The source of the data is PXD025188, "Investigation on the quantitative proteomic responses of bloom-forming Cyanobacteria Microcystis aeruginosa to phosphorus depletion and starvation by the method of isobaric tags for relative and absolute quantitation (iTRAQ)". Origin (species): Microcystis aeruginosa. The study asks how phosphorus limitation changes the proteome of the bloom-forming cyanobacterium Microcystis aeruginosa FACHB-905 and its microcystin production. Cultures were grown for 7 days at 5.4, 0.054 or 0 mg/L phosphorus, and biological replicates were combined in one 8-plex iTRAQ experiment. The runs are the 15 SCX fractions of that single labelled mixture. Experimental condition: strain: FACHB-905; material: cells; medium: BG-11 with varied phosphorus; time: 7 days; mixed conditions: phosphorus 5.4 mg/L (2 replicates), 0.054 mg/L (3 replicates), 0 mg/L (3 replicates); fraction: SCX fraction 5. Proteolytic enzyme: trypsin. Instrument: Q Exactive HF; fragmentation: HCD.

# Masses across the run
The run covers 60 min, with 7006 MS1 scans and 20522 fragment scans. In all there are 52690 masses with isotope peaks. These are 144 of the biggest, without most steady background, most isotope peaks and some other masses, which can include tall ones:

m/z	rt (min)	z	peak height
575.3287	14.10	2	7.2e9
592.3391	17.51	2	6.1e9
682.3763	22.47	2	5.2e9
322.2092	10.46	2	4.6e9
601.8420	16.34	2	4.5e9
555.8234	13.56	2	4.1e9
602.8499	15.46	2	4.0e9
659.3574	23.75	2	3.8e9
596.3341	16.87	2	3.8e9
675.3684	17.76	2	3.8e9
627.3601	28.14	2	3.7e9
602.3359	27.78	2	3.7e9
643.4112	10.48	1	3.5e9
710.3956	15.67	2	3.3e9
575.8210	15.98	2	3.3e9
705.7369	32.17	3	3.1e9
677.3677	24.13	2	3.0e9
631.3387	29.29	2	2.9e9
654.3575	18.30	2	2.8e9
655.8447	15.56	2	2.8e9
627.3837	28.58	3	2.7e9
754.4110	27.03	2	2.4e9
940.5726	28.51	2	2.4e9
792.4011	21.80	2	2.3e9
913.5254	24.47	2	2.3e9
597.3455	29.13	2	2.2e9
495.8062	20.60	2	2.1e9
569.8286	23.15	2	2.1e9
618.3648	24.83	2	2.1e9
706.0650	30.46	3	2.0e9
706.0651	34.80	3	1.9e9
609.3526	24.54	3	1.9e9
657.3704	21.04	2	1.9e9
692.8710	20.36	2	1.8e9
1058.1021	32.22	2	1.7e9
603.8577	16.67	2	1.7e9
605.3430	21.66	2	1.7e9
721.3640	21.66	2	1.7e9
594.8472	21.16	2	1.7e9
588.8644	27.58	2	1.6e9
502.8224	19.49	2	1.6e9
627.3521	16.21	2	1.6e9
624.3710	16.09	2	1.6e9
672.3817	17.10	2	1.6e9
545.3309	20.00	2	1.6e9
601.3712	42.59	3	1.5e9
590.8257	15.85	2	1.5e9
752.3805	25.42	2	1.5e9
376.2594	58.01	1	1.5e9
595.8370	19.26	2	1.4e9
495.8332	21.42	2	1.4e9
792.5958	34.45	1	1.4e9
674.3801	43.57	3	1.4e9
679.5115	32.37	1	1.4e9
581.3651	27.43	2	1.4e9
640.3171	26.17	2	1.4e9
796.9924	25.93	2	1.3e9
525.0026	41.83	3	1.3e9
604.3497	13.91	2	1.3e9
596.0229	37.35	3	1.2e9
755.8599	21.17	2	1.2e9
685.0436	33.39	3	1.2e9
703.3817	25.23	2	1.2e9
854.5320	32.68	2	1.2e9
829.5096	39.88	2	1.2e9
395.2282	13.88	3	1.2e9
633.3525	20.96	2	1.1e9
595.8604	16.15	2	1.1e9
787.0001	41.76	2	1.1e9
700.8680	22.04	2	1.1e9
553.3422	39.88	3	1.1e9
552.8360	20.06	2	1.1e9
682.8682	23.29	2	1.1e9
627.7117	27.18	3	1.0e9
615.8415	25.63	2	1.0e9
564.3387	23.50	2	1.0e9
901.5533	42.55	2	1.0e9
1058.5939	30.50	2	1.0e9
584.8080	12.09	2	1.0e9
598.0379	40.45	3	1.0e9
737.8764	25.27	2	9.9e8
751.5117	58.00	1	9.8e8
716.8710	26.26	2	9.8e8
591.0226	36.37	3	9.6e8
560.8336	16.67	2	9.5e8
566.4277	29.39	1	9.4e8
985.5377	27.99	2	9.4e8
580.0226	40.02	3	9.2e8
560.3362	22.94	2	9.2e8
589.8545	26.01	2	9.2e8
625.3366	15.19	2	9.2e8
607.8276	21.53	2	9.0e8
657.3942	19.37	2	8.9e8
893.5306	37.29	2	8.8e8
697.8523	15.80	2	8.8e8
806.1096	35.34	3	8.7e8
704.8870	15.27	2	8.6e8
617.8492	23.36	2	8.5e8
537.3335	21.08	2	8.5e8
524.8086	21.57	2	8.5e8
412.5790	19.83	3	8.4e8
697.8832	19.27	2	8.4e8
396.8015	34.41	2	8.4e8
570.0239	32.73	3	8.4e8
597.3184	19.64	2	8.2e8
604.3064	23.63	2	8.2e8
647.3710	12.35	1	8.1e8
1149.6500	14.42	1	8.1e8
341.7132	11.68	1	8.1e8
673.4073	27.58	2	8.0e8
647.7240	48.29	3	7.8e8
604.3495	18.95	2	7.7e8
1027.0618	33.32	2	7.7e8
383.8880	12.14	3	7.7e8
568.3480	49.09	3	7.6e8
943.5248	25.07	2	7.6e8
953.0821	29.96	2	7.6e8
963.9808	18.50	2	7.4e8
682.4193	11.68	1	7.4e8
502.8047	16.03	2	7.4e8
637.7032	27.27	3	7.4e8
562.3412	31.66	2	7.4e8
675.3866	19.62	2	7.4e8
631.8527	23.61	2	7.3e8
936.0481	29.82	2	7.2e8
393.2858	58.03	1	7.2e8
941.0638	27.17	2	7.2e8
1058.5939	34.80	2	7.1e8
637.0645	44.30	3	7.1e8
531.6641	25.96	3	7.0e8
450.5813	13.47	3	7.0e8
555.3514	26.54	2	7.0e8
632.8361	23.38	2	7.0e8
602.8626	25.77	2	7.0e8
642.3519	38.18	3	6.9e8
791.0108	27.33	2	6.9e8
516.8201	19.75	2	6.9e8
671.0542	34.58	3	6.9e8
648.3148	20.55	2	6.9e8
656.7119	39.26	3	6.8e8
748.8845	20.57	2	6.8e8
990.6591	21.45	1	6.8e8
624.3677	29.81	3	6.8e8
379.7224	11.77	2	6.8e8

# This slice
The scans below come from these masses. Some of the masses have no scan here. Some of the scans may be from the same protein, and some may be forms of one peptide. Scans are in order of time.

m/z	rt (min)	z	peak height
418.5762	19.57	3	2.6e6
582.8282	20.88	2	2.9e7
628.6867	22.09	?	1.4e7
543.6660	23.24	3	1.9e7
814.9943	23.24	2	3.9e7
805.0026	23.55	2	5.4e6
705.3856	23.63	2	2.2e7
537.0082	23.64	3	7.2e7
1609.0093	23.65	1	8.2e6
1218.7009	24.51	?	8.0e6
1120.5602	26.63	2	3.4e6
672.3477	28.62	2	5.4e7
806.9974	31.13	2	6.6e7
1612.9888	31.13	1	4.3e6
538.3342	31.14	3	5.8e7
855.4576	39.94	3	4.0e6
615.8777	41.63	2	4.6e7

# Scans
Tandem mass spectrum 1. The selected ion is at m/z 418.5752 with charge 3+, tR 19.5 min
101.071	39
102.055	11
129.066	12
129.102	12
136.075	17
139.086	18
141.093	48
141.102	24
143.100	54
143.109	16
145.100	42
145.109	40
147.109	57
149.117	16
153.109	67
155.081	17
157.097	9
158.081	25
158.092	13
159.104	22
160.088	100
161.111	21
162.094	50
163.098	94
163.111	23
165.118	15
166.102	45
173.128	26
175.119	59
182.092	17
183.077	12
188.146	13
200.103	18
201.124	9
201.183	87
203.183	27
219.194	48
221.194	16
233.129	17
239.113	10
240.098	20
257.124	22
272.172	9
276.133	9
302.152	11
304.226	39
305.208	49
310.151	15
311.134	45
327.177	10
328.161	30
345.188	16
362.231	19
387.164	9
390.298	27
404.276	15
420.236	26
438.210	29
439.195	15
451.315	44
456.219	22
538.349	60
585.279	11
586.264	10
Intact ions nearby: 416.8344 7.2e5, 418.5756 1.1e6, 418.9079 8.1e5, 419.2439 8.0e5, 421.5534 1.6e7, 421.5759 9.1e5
Likeliest peptide: QAQQFLSK[iTRAQ8plex] 99%
From: Photosystem II reaction center protein Y (psbY, B0JKN9)
Peak labels: {"101.071": "a1+", "182.092": "b2-H2O+", "183.077": "b2-NH3+", "200.103": "b2+", "310.151": "b3-H2O+", "311.134": "b3-NH3+", "328.161": "b3+", "438.210": "b4-H2O+", "439.195": "b4-NH3+", "451.315": "y1+", "456.219": "b4+", "538.349": "y2+", "585.279": "b5-H2O+", "586.264": "b5-NH3+"}

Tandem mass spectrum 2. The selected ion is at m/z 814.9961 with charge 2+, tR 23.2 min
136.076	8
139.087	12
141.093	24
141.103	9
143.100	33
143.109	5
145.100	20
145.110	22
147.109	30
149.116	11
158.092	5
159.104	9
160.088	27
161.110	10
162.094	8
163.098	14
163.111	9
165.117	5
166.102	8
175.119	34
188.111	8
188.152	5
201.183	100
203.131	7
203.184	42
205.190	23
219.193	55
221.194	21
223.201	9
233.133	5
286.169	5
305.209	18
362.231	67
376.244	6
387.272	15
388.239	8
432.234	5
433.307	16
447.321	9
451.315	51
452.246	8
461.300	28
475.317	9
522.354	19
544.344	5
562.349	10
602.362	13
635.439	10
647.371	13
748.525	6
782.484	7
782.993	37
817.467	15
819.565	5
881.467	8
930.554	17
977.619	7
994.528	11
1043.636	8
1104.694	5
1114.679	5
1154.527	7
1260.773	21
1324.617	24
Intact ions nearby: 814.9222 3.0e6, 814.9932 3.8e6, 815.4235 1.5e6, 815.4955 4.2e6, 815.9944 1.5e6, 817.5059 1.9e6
Likeliest peptide: [iTRAQ8plex]-GVTM[Oxidation]TALLAK[iTRAQ8plex] 99%
From: Dihydrolipoamide acetyltransferase component of pyruvate dehydrogenase complex (MAE_59640, B0JJ78)
Peak labels: {"362.231": "b1+", "433.307": "a2+", "451.315": "y1+", "461.300": "b2+", "522.354": "y2+", "544.344": "b3-H2O+", "562.349": "b3+", "635.439": "y3+", "748.525": "y4+", "782.993": "precursor-CH4SO++", "817.467": "b6-CH4SO+", "819.565": "y5+", "881.467": "b6+", "930.554": "b7-CH4SO+", "1043.636": "b8-CH4SO+", "1104.694": "y8-CH4SO+", "1114.679": "b9-CH4SO+"}

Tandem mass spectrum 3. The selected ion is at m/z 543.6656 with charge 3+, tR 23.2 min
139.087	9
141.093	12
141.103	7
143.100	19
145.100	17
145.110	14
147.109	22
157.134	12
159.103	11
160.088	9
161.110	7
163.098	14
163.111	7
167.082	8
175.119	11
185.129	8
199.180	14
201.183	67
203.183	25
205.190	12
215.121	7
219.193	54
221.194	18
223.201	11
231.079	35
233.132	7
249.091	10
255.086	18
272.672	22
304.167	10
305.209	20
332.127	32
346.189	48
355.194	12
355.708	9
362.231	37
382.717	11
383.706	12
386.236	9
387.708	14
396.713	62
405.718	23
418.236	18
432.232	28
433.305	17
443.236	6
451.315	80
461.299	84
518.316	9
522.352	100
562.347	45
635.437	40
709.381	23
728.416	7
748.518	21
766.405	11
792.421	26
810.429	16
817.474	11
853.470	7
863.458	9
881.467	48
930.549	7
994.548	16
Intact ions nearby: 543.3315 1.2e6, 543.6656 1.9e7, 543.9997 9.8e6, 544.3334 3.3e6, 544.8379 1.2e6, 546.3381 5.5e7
Same neutral mass as scan 2, in a different charge state and at about the same time. Recurring here: that scan's b1+, b2+, b3+, b6+, y1+, y2+, y3+ and y4+.
Likeliest peptide: [iTRAQ8plex]-GVTM[Oxidation]TALLAK[iTRAQ8plex] 99%
From: Dihydrolipoamide acetyltransferase component of pyruvate dehydrogenase complex (MAE_59640, B0JJ78)
Peak labels: {"305.209": "tag ion", "362.231": "b1+", "433.305": "a2+", "451.315": "y1+", "461.299": "b2+", "522.352": "y2+", "562.347": "b3+", "635.437": "y3+", "709.381": "b4+", "748.518": "y4+", "792.421": "b5-H2O+", "810.429": "b5+", "853.470": "a6+", "863.458": "b6-H2O+", "881.467": "b6+", "930.549": "b7-CH4SO+", "994.548": "b7+"}

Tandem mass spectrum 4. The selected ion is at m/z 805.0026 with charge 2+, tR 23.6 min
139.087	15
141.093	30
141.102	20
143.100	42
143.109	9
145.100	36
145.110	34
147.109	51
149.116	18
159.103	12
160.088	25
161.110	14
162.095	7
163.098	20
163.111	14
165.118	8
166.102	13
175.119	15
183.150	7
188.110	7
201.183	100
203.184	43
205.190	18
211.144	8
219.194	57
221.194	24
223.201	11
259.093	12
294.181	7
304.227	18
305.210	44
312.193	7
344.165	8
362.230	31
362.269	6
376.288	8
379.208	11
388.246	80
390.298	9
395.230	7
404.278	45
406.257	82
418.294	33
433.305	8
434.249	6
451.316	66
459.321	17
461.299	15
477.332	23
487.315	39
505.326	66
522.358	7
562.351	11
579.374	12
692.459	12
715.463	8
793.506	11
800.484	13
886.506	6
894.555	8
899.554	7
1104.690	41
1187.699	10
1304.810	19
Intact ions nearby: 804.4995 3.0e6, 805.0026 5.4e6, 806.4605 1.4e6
Likeliest peptide: [iTRAQ8plex]-TVPLTTLQK[iTRAQ8plex] 90%
From: Dihydrolipoamide acetyltransferase component of pyruvate dehydrogenase complex (MAE_59640, B0JJ78)
Peak labels: {"294.181": "internal PLT-H2O", "305.210": "tag ion", "312.193": "internal PLT", "406.257": "b1+", "433.305": "y1-H2O+", "451.316": "y1+", "477.332": "a2+", "487.315": "b2-H2O+", "505.326": "b2+", "562.351": "y2-NH3+", "579.374": "y2+", "692.459": "y3+", "715.463": "b4+", "793.506": "y4+", "894.555": "y5+", "899.554": "b6-H2O+", "1104.690": "y7+"}

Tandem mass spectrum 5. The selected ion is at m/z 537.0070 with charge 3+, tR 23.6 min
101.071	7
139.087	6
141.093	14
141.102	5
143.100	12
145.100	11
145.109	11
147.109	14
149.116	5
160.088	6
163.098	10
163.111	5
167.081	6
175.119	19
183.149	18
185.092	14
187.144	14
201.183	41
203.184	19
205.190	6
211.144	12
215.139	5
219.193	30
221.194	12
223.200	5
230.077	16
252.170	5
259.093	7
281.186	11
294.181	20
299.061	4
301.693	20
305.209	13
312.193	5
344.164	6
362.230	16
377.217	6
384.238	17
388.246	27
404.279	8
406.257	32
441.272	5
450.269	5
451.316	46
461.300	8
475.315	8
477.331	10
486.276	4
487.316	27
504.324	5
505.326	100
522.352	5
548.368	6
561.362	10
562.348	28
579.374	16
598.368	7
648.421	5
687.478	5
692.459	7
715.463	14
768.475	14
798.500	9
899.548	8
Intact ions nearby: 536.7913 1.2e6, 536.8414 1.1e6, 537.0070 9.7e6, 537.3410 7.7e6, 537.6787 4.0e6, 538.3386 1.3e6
Same neutral mass as scan 4, in a different charge state and at about the same time. The peaks in common include scan 4's b1+, b2+, b4+, y1+, y2+ and y3+.
Likeliest peptide: [iTRAQ8plex]-TVPLTTLQK[iTRAQ8plex] 99%
From: Dihydrolipoamide acetyltransferase component of pyruvate dehydrogenase complex (MAE_59640, B0JJ78)
Peak labels: {"101.071": "imm. Q", "294.181": "internal PLT-H2O", "305.209": "tag ion", "312.193": "internal PLT", "406.257": "b1+", "451.316": "y1+", "477.331": "a2+", "487.316": "b2-H2O+", "504.324": "y6++", "505.326": "b2+", "561.362": "y2-H2O+", "562.348": "y2-NH3+", "579.374": "y2+", "692.459": "y3+", "715.463": "b4+", "798.500": "b5-H2O+", "899.548": "b6-H2O+"}

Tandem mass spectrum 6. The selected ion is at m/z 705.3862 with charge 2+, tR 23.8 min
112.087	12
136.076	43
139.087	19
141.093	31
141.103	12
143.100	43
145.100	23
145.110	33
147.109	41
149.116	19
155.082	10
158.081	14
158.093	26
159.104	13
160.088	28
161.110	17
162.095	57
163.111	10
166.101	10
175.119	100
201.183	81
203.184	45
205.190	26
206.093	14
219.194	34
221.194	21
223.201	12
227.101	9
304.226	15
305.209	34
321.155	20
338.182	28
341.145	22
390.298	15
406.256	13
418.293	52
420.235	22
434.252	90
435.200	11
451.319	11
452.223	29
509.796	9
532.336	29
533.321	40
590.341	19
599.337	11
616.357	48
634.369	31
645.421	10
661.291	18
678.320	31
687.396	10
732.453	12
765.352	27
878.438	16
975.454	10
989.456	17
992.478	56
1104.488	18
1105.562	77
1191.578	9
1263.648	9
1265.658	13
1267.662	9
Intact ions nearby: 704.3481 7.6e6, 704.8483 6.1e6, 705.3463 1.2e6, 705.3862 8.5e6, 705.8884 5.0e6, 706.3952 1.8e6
Likeliest peptide: [iTRAQ8plex]-INLSPENYR 99%
From: Uncharacterized protein (MAE_04500, B0JNA8)
Peak labels: {"112.087": "imm. R-NH3", "136.076": "imm. Y", "158.093": "y1-NH3+", "175.119": "y1+", "321.155": "y2-NH3+", "338.182": "y2+", "341.145": "internal PEN", "390.298": "a1+", "418.293": "b1+", "435.200": "y3-NH3+", "452.223": "y3+", "532.336": "b2+", "645.421": "b3+", "661.291": "y5-NH3+", "678.320": "y5+", "732.453": "b4+", "765.352": "y6+", "878.438": "y7+", "975.454": "y8-NH3+", "992.478": "y8+"}

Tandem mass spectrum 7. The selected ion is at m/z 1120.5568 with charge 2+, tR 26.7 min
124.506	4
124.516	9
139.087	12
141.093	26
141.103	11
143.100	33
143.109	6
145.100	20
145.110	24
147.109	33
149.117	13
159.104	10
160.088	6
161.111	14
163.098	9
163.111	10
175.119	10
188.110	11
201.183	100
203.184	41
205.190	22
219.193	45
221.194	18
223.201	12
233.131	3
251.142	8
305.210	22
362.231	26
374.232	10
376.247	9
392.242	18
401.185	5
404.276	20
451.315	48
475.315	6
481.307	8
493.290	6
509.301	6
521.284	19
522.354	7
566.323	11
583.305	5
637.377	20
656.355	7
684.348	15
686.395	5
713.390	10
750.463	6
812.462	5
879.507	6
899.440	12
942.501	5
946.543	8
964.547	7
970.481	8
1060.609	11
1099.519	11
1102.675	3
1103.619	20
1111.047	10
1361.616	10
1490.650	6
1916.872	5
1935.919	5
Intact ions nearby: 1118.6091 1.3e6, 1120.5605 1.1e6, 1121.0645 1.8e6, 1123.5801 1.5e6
Likeliest peptide: [iTRAQ8plex]-SEYSQAEFDEIGEK[iTRAQ8plex] 99%
From: 4-hydroxy-3-methylbut-2-en-1-yl diphosphate synthase (ferredoxin) (ispG, B0JJJ8)
Peak labels: {"305.210": "tag ion", "392.242": "b1+", "451.315": "y1+", "493.290": "a2+", "521.284": "b2+", "637.377": "y3+", "656.355": "a3+", "684.348": "b3+", "750.463": "y4+", "879.507": "y5+", "899.440": "b5+", "970.481": "b6+", "1099.519": "b7+", "1361.616": "b9+", "1490.650": "b10+"}

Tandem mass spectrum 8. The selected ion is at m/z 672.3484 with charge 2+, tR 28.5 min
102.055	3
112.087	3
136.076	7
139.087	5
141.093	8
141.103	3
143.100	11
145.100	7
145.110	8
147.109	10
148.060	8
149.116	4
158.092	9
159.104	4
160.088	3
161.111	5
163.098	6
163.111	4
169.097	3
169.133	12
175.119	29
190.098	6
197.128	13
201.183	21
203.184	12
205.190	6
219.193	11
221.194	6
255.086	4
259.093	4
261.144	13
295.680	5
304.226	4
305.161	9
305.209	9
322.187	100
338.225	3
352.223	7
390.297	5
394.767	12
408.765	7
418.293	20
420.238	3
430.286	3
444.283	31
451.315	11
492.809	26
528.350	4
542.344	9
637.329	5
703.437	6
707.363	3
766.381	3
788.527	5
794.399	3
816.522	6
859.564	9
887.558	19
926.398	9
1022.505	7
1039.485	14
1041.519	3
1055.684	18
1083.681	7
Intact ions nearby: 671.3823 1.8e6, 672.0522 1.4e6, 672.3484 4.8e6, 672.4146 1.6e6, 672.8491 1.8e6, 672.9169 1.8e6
Likeliest peptide: [iTRAQ8plex]-IC[Carbamidomethyl]ESLDFR 99%
From: 4-hydroxy-3-methylbut-2-en-1-yl diphosphate synthase (ferredoxin) (ispG, B0JJJ8)
Peak labels: {"102.055": "imm. E", "112.087": "imm. R-NH3", "158.092": "y1-NH3+", "175.119": "y1+", "305.161": "y2-NH3+", "305.209": "tag ion", "322.187": "y2+", "390.297": "a1+", "418.293": "b1+", "637.329": "y5+", "707.363": "b3+", "766.381": "y6+", "794.399": "b4+", "926.398": "y7+", "1022.505": "b6+"}

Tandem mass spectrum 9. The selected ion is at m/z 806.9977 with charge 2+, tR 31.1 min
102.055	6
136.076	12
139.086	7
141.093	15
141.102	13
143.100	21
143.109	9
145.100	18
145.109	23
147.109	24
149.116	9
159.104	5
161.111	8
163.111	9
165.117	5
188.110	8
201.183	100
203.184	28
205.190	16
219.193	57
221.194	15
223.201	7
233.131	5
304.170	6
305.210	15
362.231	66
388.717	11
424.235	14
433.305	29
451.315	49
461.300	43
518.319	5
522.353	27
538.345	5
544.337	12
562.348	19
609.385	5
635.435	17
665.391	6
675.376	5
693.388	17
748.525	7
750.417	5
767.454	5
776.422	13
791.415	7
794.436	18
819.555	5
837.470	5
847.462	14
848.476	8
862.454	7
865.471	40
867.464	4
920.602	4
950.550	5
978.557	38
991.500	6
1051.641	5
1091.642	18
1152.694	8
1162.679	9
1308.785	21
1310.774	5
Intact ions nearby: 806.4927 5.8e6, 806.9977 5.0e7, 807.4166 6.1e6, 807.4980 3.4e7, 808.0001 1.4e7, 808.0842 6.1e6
Against scan 3, this peptide measures about 15.99 Da lighter. The peaks in common include that scan's b1+, b2+, b3+, y1+, y2+, y3+ and y4+. Moved by the same mass: that scan's b4+ to 693.388, b5+ to 794.436, b6+ to 865.471, b7+ to 978.557.
Likeliest peptide: [iTRAQ8plex]-GVTMTALLAK[iTRAQ8plex] 99%
From: Dihydrolipoamide acetyltransferase component of pyruvate dehydrogenase complex (MAE_59640, B0JJ78)
Peak labels: {"305.210": "tag ion", "362.231": "b1+", "433.305": "a2+", "451.315": "y1+", "461.300": "b2+", "522.353": "y2+", "544.337": "b3-H2O+", "562.348": "b3+", "635.435": "y3+", "665.391": "a4+", "675.376": "b4-H2O+", "693.388": "b4+", "748.525": "y4+", "776.422": "b5-H2O+", "794.436": "b5+", "819.555": "y5+", "847.462": "b6-H2O+", "865.471": "b6+", "920.602": "y6+", "978.557": "b7+", "1051.641": "y7+", "1091.642": "b8+", "1152.694": "y8+", "1162.679": "b9+"}

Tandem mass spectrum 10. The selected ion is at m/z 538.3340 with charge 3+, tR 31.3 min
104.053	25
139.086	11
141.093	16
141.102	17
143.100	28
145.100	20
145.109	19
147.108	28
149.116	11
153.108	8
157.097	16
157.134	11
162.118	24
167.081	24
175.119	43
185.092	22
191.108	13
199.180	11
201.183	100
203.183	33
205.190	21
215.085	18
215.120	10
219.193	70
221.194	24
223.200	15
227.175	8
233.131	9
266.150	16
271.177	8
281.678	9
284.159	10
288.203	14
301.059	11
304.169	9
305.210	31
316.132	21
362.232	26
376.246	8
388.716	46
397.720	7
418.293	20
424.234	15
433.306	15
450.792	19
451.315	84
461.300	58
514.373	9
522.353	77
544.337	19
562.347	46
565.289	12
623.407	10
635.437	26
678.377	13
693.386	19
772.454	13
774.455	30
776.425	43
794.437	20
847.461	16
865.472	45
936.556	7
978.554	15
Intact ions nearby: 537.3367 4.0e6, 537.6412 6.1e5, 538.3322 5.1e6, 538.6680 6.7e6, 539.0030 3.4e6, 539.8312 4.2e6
The same neutral mass as scan 9, at another charge and at about the same time. Recurring here: scan 9's b3+, b4+, b5+, b6+, b7+, y1+, y2+ and y3+.
Likeliest peptide: [iTRAQ8plex]-GVTMTALLAK[iTRAQ8plex] 99%
From: Dihydrolipoamide acetyltransferase component of pyruvate dehydrogenase complex (MAE_59640, B0JJ78)
Peak labels: {"104.053": "imm. M", "305.210": "tag ion", "362.232": "b1+", "433.306": "a2+", "451.315": "y1+", "461.300": "b2+", "522.353": "y2+", "544.337": "b3-H2O+", "562.347": "b3+", "635.437": "y3+", "693.386": "b4+", "776.425": "b5-H2O+", "794.437": "b5+", "847.461": "b6-H2O+", "865.472": "b6+", "978.554": "b7+"}

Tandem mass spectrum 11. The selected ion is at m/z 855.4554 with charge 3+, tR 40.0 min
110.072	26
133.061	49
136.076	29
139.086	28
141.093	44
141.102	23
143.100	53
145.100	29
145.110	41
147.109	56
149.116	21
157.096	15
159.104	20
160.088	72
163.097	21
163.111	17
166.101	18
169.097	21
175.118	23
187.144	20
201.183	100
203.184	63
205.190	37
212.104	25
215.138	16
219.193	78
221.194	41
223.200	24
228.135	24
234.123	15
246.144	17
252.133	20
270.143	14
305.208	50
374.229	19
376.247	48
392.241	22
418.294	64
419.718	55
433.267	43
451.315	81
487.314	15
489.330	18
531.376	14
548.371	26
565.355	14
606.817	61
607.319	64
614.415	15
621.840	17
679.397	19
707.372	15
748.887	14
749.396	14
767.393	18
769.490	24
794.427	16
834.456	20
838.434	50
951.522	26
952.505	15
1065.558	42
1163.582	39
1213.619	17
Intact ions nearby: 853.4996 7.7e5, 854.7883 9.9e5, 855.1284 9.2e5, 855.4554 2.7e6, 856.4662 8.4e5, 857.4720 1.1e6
Likeliest peptide: [iTRAQ8plex]-QYGNAINFVMLNVDNNK[iTRAQ8plex] via the M+2 peak 90%; else [iTRAQ8plex]-QYGNAINFVMLN[Deamidated]VDNNK[iTRAQ8plex] via the M+1 peak 10%
Either deamidation, or the instrument picked a heavier isotope.
From: Thiol:disulfide interchange protein TrxA (trxA, B3DF85)
Peak labels for the first candidate: {"136.076": "imm. Y", "305.208": "tag ion", "433.267": "b1+", "451.315": "y1+", "565.355": "y2+", "679.397": "y3+", "749.396": "y10++", "767.393": "b4+", "794.427": "y4+", "838.434": "b5+", "951.522": "b6+", "1065.558": "b7+"}

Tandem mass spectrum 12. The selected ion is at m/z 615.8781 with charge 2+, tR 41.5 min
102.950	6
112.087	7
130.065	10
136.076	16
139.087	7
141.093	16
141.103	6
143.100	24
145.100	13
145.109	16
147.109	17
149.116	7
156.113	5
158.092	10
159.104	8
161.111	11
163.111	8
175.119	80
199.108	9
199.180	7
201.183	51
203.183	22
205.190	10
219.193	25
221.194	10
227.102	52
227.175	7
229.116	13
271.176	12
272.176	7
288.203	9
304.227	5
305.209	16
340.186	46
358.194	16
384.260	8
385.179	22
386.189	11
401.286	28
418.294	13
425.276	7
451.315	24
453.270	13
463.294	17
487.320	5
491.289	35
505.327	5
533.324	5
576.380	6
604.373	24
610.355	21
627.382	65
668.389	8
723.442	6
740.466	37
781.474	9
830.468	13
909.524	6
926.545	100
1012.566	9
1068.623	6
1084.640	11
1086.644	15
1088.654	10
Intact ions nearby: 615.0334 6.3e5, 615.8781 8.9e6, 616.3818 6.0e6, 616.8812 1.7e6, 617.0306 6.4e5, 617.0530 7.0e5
Likeliest peptide: [iTRAQ8plex]-WLPEILR 99%
From: Thiol:disulfide interchange protein TrxA (trxA, B3DF85)
Peak labels: {"112.087": "imm. R-NH3", "158.092": "y1-NH3+", "175.119": "y1+", "271.176": "y2-NH3+", "288.203": "y2+", "340.186": "internal LPE", "384.260": "y3-NH3+", "401.286": "y3+", "453.270": "internal LPEI", "463.294": "a1+", "491.289": "b1+", "576.380": "a2+", "604.373": "b2+", "610.355": "y5-NH3+", "627.382": "y5+", "723.442": "y6-NH3+", "740.466": "y6+", "830.468": "b4+"}

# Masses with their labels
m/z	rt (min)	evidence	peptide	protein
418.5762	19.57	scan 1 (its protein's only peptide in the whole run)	QAQQFLSK[iTRAQ8plex]	psbY (rests on one peptide)
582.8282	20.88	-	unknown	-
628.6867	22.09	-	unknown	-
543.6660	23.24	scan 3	[iTRAQ8plex]-GVTM[Oxidation]TALLAK[iTRAQ8plex]	Dihydrolipoamide acetyltransferase component of pyruvate dehydrogenase complex (B0JJ78)
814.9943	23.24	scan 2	[iTRAQ8plex]-GVTM[Oxidation]TALLAK[iTRAQ8plex]	Dihydrolipoamide acetyltransferase component of pyruvate dehydrogenase complex (B0JJ78)
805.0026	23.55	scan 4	[iTRAQ8plex]-TVPLTTLQK[iTRAQ8plex]	Dihydrolipoamide acetyltransferase component of pyruvate dehydrogenase complex (B0JJ78)
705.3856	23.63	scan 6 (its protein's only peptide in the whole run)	[iTRAQ8plex]-INLSPENYR	Uncharacterized protein (B0JNA8) (rests on one peptide)
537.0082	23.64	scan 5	[iTRAQ8plex]-TVPLTTLQK[iTRAQ8plex]	Dihydrolipoamide acetyltransferase component of pyruvate dehydrogenase complex (B0JJ78)
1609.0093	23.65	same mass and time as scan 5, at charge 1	[iTRAQ8plex]-TVPLTTLQK[iTRAQ8plex]	Dihydrolipoamide acetyltransferase component of pyruvate dehydrogenase complex (B0JJ78)
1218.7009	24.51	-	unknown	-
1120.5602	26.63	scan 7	[iTRAQ8plex]-SEYSQAEFDEIGEK[iTRAQ8plex]	ispG
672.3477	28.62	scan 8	[iTRAQ8plex]-IC[Carbamidomethyl]ESLDFR	ispG
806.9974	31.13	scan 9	[iTRAQ8plex]-GVTMTALLAK[iTRAQ8plex]	Dihydrolipoamide acetyltransferase component of pyruvate dehydrogenase complex (B0JJ78)
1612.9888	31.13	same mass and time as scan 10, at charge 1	[iTRAQ8plex]-GVTMTALLAK[iTRAQ8plex]	Dihydrolipoamide acetyltransferase component of pyruvate dehydrogenase complex (B0JJ78)
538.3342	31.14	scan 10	[iTRAQ8plex]-GVTMTALLAK[iTRAQ8plex]	Dihydrolipoamide acetyltransferase component of pyruvate dehydrogenase complex (B0JJ78)
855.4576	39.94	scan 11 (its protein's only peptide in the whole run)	[iTRAQ8plex]-QYGNAINFVMLNVDNNK[iTRAQ8plex] via the M+2 peak	trxA (rests on one peptide)
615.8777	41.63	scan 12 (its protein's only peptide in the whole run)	[iTRAQ8plex]-WLPEILR	trxA (rests on one peptide)

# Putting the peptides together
- Scans 2, 3, 4, 5, 9 and 10: 2 peptides of Dihydrolipoamide acetyltransferase component of pyruvate dehydrogenase complex (MAE_59640, B0JJ78). These scans cover residues 199-207 and 244-253 of its 419 residues.
- Scans 7 and 8: 2 peptides of 4-hydroxy-3-methylbut-2-en-1-yl diphosphate synthase (ferredoxin) (ispG, B0JJJ8). These scans cover residues 141-154 and 207-214 of its 406 residues.
- Scans 11 and 12: 2 peptides of Thiol:disulfide interchange protein TrxA (trxA, B3DF85). These scans cover residues 84-107 of its 183 residues.